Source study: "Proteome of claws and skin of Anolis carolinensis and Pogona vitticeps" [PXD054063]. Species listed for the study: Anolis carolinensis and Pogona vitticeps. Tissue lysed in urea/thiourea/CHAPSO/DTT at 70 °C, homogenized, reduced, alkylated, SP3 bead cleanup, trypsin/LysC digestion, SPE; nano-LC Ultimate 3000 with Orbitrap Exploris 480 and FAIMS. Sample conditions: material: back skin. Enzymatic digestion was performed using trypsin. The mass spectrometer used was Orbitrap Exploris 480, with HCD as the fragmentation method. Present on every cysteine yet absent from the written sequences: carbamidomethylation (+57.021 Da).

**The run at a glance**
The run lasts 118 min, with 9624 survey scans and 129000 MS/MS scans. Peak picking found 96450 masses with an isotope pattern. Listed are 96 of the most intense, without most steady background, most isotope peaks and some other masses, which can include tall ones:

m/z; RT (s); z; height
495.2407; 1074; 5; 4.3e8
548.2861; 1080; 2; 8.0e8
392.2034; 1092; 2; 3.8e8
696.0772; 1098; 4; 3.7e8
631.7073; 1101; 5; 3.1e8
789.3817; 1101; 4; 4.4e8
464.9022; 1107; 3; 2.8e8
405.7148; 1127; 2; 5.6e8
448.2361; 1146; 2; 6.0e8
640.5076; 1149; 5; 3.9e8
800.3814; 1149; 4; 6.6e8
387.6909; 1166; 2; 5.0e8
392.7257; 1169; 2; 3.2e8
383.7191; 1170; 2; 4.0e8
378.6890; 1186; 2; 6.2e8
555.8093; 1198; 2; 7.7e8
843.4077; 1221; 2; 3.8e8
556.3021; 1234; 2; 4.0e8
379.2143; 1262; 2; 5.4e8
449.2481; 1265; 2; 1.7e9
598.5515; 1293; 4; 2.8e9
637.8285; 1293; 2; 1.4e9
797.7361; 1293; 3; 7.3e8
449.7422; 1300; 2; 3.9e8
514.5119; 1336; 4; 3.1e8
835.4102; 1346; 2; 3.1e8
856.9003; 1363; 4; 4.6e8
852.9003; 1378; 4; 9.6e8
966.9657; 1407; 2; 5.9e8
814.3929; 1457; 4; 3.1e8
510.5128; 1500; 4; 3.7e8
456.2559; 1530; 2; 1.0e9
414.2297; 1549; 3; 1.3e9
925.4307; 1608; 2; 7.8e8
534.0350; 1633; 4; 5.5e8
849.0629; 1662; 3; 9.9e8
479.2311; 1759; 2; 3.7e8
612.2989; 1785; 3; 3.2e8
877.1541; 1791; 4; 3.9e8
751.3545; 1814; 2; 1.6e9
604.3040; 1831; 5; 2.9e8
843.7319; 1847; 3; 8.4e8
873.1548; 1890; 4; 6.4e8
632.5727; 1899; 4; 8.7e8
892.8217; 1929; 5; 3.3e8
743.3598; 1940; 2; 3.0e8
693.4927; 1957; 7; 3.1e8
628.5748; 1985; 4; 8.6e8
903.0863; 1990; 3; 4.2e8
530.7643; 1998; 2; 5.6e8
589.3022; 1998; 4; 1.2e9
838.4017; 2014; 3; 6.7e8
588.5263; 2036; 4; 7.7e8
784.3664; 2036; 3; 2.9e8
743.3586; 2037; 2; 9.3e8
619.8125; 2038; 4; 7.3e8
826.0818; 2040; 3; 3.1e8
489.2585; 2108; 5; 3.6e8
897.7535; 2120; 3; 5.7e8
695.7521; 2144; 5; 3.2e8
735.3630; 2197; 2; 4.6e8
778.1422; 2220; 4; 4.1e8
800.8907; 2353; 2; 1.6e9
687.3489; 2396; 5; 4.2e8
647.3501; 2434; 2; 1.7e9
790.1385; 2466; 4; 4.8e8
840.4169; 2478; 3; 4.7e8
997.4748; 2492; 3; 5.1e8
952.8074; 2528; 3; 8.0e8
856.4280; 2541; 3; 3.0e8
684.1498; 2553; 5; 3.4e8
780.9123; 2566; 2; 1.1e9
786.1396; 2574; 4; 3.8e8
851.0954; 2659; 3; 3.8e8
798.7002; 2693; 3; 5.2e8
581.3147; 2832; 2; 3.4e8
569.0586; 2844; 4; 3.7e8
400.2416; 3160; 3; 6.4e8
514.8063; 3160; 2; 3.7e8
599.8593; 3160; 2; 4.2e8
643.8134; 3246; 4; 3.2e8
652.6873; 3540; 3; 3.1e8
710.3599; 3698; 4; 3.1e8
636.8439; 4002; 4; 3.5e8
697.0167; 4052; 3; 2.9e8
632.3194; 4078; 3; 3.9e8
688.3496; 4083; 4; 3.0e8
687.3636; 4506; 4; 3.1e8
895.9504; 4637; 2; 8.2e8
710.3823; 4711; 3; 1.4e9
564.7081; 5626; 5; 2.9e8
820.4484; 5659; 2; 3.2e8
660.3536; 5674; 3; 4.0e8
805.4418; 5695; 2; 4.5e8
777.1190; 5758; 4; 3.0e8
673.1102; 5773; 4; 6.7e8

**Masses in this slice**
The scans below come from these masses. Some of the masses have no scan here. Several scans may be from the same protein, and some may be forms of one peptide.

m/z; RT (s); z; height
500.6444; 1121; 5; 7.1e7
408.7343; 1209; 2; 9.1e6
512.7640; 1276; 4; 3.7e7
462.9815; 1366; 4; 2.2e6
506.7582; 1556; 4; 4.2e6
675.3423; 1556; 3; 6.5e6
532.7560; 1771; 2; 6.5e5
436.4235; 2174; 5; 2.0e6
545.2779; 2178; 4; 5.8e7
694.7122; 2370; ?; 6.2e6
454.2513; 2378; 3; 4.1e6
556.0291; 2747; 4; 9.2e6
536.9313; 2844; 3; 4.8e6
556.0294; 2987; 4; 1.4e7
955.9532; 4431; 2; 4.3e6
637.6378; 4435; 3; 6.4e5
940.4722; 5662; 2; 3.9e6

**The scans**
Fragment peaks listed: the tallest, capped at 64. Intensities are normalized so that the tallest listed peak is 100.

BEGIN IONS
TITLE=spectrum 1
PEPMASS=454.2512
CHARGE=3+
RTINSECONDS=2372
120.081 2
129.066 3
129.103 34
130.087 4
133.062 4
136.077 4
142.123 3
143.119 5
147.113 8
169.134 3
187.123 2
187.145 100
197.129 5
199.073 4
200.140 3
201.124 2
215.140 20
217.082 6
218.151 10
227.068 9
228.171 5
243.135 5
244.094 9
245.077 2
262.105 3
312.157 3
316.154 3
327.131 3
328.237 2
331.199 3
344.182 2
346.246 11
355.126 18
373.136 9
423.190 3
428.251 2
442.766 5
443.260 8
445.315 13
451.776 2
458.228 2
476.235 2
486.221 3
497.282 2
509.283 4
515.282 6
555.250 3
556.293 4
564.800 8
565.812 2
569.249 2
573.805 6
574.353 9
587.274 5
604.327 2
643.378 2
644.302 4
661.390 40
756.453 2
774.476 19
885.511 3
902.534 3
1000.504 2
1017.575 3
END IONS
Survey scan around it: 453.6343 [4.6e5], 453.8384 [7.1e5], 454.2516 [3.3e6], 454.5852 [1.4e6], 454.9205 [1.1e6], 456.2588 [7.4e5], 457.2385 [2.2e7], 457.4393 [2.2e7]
Matched peaks:
y1-H2O: 129.103
y1-NH3: 130.087
y1: 147.113
a2: 187.145
b2-H2O: 197.129
int. SE-H2O: 199.073
y2-H2O: 200.140
y2-NH3: 201.124
b2: 215.140
int. SE: 217.082
y2: 218.151
int. ED-H2O: 227.068
int. VK: 228.171
int. LE: 243.135
int. DQ: 244.094
int. ED: 245.077
int. SEV: 316.154
y3-H2O: 328.237
y6^2: 331.199
b3: 344.182
y3: 346.246
int. EDQ-H2O: 355.126
int. EDQ: 373.136
int. EVKA: 428.251
y8-H2O^2: 442.766
y8-NH3^2: 443.260
y4: 445.315
y8^2: 451.776
int. QLSE: 458.228
int. LEDQ: 486.221
y9^2: 509.283
y10-H2O^2: 564.800
y10^2: 573.805
y5: 574.353
b5: 587.274
y6-H2O: 643.378
y6: 661.390
y7-H2O: 756.453
y7: 774.476
y8-NH3: 885.511
y8: 902.534
y9: 1017.575
Possible peptides: {"TLEDQLSEVKAK": "99%"}

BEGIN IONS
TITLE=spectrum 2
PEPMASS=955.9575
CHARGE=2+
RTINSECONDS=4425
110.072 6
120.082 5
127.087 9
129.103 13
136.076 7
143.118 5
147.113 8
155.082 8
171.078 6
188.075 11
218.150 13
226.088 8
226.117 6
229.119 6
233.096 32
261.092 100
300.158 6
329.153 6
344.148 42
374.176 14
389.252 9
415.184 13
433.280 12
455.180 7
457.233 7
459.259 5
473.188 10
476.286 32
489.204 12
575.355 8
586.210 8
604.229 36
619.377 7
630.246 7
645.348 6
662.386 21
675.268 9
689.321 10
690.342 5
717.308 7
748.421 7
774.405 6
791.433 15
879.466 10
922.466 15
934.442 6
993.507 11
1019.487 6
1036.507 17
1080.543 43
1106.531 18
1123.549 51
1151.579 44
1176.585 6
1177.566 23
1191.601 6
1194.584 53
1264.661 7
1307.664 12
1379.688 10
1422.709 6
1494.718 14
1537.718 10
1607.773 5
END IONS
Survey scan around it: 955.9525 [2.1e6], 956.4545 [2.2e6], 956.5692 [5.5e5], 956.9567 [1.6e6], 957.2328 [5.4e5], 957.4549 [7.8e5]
Matched peaks:
y1-H2O: 129.103
y1: 147.113
y2: 218.150
int. ID: 229.119
a2: 233.096
b2: 261.092
int. DLA: 300.158
int. IDD: 344.148
b3: 374.176
y3: 389.252
int. DDLA: 415.184
int. IDDL: 457.233
y4-NH3: 459.259
int. EIDD: 473.188
y4: 476.286
b4: 489.204
y5: 575.355
b5-H2O: 586.210
b5: 604.229
y6: 662.386
a6: 689.321
b6: 717.308
y7-NH3: 774.405
y7: 791.433
y8: 922.466
y9-NH3: 1019.487
y9: 1036.507
y10-NH3: 1106.531
y10: 1123.549
y11-H2O: 1176.585
y11-NH3: 1177.566
y11: 1194.584
y12: 1307.664
y13: 1422.709
y14: 1537.718
Possible peptides: {"MEIDDLASNMESVSK[Carbamyl]AK": "90%"}

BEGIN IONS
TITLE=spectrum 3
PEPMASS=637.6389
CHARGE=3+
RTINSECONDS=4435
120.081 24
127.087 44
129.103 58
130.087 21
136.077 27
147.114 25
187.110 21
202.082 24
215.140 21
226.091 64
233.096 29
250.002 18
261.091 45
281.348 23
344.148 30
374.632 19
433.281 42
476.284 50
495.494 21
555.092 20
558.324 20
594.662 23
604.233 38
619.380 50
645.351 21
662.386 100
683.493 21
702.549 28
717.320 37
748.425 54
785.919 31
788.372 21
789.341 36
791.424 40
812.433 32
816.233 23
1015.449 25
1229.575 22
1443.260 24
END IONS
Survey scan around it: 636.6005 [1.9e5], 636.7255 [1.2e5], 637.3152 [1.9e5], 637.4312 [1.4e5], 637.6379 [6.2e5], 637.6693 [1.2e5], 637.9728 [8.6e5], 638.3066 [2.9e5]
Matched peaks:
y1-H2O: 129.103
y1-NH3: 130.087
y1: 147.114
a2: 233.096
b2: 261.091
int. IDD: 344.148
y4: 476.284
y5-NH3: 558.324
b5: 604.233
y6-NH3: 645.351
y6: 662.386
b6: 717.320
y7: 791.424
Possible peptides: {"MEIDDLASNMESVSK[Carbamyl]AK": "40%"}

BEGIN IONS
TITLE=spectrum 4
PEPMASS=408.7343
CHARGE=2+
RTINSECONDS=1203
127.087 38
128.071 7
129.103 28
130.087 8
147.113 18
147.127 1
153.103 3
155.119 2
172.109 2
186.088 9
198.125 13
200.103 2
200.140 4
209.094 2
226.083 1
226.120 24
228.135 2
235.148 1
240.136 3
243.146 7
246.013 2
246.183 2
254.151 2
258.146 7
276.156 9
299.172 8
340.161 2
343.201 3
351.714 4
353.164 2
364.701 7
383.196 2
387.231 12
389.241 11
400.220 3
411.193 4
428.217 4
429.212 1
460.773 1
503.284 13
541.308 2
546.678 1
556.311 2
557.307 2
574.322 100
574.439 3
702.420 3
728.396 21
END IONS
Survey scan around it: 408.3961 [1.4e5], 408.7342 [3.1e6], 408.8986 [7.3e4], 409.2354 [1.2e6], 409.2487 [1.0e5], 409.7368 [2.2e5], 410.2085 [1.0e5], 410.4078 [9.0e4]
Matched peaks:
y1-H2O: 129.103
y1-NH3: 130.087
y1: 147.113
int. AN: 186.088
int. KA: 200.140
b2-NH3: 226.120
int. NL: 228.135
b2: 243.146
y2-H2O: 258.146
y2: 276.156
int. ANL: 299.172
y6-NH3^2: 343.201
y6^2: 351.714
y3: 389.241
precursor-NH3^2: 400.220
int. ANLE: 428.217
y4: 503.284
b5: 541.308
y5-H2O: 556.311
y5: 574.322
y6: 702.420
Possible peptides: {"[Carbamyl]-AKANLEK": "45%", "AK[Carbamyl]ANLEK": "45%"}

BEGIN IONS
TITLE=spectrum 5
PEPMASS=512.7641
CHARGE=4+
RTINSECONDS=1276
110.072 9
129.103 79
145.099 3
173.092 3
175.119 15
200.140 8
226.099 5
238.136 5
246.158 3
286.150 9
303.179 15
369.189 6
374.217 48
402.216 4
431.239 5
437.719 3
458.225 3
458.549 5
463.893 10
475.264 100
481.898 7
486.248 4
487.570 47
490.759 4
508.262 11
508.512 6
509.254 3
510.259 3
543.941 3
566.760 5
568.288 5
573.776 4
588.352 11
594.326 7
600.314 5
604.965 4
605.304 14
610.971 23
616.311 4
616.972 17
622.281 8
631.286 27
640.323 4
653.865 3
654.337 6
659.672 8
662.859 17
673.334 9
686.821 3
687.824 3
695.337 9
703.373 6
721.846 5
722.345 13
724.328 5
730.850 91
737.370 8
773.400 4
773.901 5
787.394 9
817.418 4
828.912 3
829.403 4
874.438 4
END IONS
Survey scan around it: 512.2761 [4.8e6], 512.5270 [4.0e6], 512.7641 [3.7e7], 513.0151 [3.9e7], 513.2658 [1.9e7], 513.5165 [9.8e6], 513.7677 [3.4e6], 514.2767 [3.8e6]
Matched peaks:
H immonium: 110.072
int. TA-CO: 145.099
int. TA: 173.092
y1: 175.119
b2: 200.140
y4^2: 238.136
y2-NH3: 286.150
y2: 303.179
y3: 374.217
b4: 458.225
y4: 475.264
b12^3: 487.570
precursor-H2O^4: 508.262
precursor-NH3^4: 508.512
b8^2: 509.254
y5: 588.352
y10^2: 594.326
b10^2: 616.311
y15^3: 616.972
y16^3: 659.672
y11^2: 662.859
b11^2: 673.334
y6: 703.373
b12-H2O^2: 721.846
b12-NH3^2: 722.345
b6: 724.328
b12^2: 730.850
b13^2: 787.394
y7: 817.418
b14-H2O^2: 828.912
b14-NH3^2: 829.403
Possible peptides: {"AKEEEHHRTINDLTAQR": "99%"}

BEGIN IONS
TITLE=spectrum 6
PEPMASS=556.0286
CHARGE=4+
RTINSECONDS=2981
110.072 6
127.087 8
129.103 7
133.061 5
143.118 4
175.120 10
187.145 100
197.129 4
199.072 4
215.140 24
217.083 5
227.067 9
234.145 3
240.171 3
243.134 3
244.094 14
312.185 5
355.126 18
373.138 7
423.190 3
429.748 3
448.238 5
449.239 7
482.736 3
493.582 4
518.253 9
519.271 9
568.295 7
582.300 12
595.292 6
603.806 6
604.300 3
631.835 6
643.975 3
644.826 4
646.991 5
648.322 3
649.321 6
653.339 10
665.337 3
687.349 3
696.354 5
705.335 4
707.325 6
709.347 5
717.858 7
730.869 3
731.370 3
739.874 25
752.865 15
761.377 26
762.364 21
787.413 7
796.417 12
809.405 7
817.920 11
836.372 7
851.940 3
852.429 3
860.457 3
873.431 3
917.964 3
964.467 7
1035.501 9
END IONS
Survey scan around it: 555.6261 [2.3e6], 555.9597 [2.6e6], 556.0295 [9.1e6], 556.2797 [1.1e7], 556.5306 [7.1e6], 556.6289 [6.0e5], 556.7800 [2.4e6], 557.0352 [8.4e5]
Matched peaks: none made
Possible peptides: no confident match

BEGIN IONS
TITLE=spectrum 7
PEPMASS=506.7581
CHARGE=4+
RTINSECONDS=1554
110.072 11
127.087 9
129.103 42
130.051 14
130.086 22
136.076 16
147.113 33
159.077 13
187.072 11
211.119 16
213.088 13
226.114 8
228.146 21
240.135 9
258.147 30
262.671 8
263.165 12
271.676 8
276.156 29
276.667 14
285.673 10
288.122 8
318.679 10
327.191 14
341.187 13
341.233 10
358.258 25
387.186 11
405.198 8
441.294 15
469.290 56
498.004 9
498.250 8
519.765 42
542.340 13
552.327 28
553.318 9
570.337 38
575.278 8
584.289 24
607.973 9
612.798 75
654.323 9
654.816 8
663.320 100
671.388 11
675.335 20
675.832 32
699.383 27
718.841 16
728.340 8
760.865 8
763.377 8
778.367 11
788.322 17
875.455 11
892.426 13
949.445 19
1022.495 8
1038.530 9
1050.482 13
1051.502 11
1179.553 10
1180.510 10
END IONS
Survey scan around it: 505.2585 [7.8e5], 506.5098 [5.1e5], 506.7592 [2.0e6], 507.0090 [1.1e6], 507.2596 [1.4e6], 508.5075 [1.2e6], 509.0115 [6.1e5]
Matched peaks:
y1-H2O: 129.103
y1-NH3: 130.086
Y immonium: 136.076
y1: 147.113
int. TG: 159.077
int. GE: 187.072
b2-NH3: 211.119
b2: 228.146
y2-H2O: 258.147
y2: 276.156
b5-H2O^2: 276.667
b5^2: 285.673
int. ETG: 288.122
b6-H2O^2: 341.187
b3: 341.233
y3-H2O: 387.186
y3: 405.198
a4: 441.294
b4: 469.290
y8^2: 519.765
a5: 542.340
b5-H2O: 552.327
b5-NH3: 553.318
b5: 570.337
b10^2: 575.278
y9^2: 584.289
y10^2: 612.798
y11-H2O^2: 654.323
y11-NH3^2: 654.816
y11^2: 663.320
a6: 671.388
b6: 699.383
y12-H2O^2: 718.841
y13^2: 778.367
y7: 875.455
y8: 1038.530
Possible peptides: {"ARLQTETGEYSRQVEEK": "99%"}

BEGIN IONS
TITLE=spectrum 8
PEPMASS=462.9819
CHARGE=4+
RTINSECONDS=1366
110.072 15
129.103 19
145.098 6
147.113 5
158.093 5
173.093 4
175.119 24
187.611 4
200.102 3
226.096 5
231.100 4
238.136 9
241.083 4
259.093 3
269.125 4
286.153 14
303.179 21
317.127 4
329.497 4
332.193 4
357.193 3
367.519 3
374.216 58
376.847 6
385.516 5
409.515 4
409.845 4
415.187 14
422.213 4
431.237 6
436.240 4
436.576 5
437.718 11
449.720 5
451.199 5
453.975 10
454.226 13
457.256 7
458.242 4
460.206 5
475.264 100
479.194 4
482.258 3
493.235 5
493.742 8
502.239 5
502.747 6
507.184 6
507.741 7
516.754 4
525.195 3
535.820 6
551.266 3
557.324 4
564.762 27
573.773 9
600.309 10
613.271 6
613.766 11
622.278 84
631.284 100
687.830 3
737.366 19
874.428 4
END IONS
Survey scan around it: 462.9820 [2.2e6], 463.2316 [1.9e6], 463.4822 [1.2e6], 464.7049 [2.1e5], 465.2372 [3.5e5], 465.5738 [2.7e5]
Relative to scan 5, this peptide measures about 199.13 Da lighter. Recurring here: scan 5's y1, y2, y3, y4 and y4^2. Moved by the same mass, divided by the ion's charge: that scan's b4 to 259.093 (b2 here), b6 to 525.195 (b4 here), b11^2 to 573.773 (b9^2 here), b12^2 to 631.284 (b10^2 here), b13^2 to 687.830 (b11^2 here).
Matched peaks:
H immonium: 110.072
int. TA-CO: 145.098
y1-NH3: 158.093
int. TA: 173.093
y1: 175.119
y3^2: 187.611
int. AQ: 200.102
a2: 231.100
y4^2: 238.136
b2-H2O: 241.083
b2: 259.093
y2-NH3: 286.153
y2: 303.179
y3-NH3: 357.193
y3: 374.216
b7-H2O^2: 451.199
y4-H2O: 457.256
y4-NH3: 458.242
b7^2: 460.206
y4: 475.264
b4-H2O: 507.184
b8-H2O^2: 507.741
b4: 525.195
b9-H2O^2: 564.762
b9^2: 573.773
b10-H2O^2: 622.278
b10^2: 631.284
b11^2: 687.830
Possible peptides: {"EEEHHRTINDLTAQR": "99%"}

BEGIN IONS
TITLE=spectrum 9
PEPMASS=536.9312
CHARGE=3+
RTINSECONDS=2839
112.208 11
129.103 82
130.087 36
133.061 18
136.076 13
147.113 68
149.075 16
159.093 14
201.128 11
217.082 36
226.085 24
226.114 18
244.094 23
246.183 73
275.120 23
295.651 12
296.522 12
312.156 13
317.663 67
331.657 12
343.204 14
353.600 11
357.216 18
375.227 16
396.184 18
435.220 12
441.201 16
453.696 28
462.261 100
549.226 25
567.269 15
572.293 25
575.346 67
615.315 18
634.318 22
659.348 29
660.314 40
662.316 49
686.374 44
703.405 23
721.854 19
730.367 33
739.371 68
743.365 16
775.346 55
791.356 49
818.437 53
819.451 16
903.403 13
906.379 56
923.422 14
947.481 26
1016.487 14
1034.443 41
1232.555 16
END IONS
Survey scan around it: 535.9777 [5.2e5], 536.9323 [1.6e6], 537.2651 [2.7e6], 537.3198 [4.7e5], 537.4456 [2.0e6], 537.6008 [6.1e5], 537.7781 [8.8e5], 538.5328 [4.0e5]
Matched peaks:
y1-H2O: 129.103
y1-NH3: 130.087
y1: 147.113
int. SE: 217.082
int. DQ: 244.094
y2: 246.183
b4^2: 275.120
b5^2: 331.657
y6-H2O^2: 343.204
y3-H2O: 357.216
y3: 375.227
b6^2: 396.184
b7^2: 453.696
y4: 462.261
b4: 549.226
y10-H2O^2: 572.293
y5: 575.346
a5: 634.318
y11^2: 659.348
b5: 662.316
y6-NH3: 686.374
y6: 703.405
y12-H2O^2: 730.367
y12^2: 739.371
b6: 791.356
y7: 818.437
b7: 906.379
y8: 947.481
b8: 1034.443
Possible peptides: {"MCRTLEDQLSEVK": "99%"}

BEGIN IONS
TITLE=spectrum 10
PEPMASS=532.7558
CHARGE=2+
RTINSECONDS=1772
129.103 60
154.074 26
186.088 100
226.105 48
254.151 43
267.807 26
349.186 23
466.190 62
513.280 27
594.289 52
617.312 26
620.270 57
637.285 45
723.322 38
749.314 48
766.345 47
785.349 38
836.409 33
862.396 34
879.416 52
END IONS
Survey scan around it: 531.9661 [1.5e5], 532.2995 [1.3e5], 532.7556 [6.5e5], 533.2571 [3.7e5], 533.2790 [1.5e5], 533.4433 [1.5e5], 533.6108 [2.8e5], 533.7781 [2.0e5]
Matched peaks:
b2: 186.088
y3: 466.190
y4-NH3: 620.270
y4: 637.285
y5-NH3: 749.314
y5: 766.345
y6-NH3: 862.396
y6: 879.416
Possible peptides: {"ANLEK[Carbamyl]MCR": "90%"}

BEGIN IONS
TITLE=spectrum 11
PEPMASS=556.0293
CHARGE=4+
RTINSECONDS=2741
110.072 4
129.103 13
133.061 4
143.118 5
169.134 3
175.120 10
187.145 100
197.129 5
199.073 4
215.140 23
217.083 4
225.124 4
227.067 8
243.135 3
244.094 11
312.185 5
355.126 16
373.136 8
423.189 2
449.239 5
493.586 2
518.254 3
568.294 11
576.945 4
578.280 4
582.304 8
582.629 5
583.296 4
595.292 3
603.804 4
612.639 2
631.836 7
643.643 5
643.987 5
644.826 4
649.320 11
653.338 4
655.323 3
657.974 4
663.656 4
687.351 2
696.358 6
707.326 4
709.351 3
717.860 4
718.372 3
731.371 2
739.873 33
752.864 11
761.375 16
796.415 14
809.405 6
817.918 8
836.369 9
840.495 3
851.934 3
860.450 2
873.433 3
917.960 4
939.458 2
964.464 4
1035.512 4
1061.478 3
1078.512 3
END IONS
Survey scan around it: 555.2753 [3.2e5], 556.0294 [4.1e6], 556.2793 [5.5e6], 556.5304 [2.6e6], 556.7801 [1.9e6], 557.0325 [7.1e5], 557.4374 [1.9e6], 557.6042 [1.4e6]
Matched peaks: none made
Possible peptides: unassigned

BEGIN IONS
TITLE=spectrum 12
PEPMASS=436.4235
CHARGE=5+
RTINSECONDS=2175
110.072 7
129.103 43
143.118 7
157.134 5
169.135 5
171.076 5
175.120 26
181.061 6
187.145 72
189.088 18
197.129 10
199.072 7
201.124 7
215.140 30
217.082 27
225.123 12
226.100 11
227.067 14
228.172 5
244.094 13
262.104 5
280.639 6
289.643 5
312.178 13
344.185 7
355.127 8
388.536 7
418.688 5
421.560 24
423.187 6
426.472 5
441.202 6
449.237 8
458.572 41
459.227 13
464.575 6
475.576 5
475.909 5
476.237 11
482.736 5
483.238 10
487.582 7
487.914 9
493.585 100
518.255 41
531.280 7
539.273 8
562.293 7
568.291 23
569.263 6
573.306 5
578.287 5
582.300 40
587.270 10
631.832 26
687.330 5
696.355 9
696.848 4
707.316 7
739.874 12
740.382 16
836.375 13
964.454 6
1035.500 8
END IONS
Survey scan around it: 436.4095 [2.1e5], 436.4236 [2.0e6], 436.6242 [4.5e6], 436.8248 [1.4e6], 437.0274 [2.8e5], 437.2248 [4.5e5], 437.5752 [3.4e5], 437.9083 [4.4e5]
Compared with scan 1, the neutral mass is about 817.35 Da heavier. Recurring here: scan 1's b2, b3 and b5. Shifted by that mass, divided by the ion's charge: that scan's y1 to 964.454 (y7 here), y2 to 1035.500 (y8 here), y6^2 to 739.874 (y12^2 here).
Matched peaks:
H immonium: 110.072
y1: 175.120
a2: 187.145
int. SE-CO: 189.088
b2-H2O: 197.129
int. SE-H2O: 199.072
int. LS: 201.124
b2: 215.140
int. SE: 217.082
y3^2: 225.123
int. VK: 228.172
int. DQ: 244.094
y4-H2O^2: 280.639
y4^2: 289.643
y2: 312.178
b3: 344.185
y9^3: 388.536
y6^2: 418.688
y10^3: 421.560
b4-H2O: 441.202
y3: 449.237
y11^3: 464.575
y7^2: 482.736
y12^3: 493.585
y8^2: 518.255
y13^3: 531.280
b5-H2O: 569.263
y4: 578.287
y9^2: 582.300
b5: 587.270
y10^2: 631.832
y11^2: 696.355
y5: 707.316
y12^2: 739.874
y12^2+i: 740.382
y6: 836.375
y7: 964.454
y8: 1035.500
Possible peptides: {"TLEDQLSEVKAKEEEHHR": "99%"}

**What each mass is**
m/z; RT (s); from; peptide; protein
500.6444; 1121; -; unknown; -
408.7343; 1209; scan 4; [Carbamyl]-AKANLEK (site uncertain); Myosin-4-like (A0ABM5FMB9)
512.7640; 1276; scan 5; AKEEEHHRTINDLTAQR; Myosin-4-like (A0ABM5FMB9)
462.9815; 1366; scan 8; EEEHHRTINDLTAQR; Myosin-4-like (A0ABM5FMB9)
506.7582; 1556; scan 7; ARLQTETGEYSRQVEEK; Myosin-4-like (A0ABM5FMB9)
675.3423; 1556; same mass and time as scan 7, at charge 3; ARLQTETGEYSRQVEEK; Myosin-4-like (A0ABM5FMB9)
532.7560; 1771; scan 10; ANLEK[Carbamyl]MCR; Myosin-4-like (A0ABM5FMB9)
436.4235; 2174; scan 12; TLEDQLSEVKAKEEEHHR; Myosin-4-like (A0ABM5FMB9)
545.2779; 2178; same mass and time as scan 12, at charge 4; TLEDQLSEVKAKEEEHHR; Myosin-4-like (A0ABM5FMB9)
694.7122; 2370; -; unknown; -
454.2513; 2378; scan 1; TLEDQLSEVKAK; Myosin-4-like (A0ABM5FMB9)
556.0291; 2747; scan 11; unknown; -
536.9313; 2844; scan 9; MCRTLEDQLSEVK; Myosin-4-like (A0ABM5FMB9)
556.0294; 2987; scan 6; unknown; -
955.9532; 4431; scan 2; MEIDDLASNMESVSK[Carbamyl]AK; Myosin-4-like (A0ABM5FMB9)
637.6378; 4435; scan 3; MEIDDLASNMESVSK[Carbamyl]AK (only a guess); Myosin-4-like (A0ABM5FMB9), if the peptide is right
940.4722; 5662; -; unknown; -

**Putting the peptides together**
- Scans 1, 2, 4, 5, 7, 8, 9, 10 and 12: 9 peptides of Myosin-4-like (LOC110075058, A0ABM5FMB9). These scans cover residues 1227-1295 of its 1936 residues. Scan 3 may belong here too.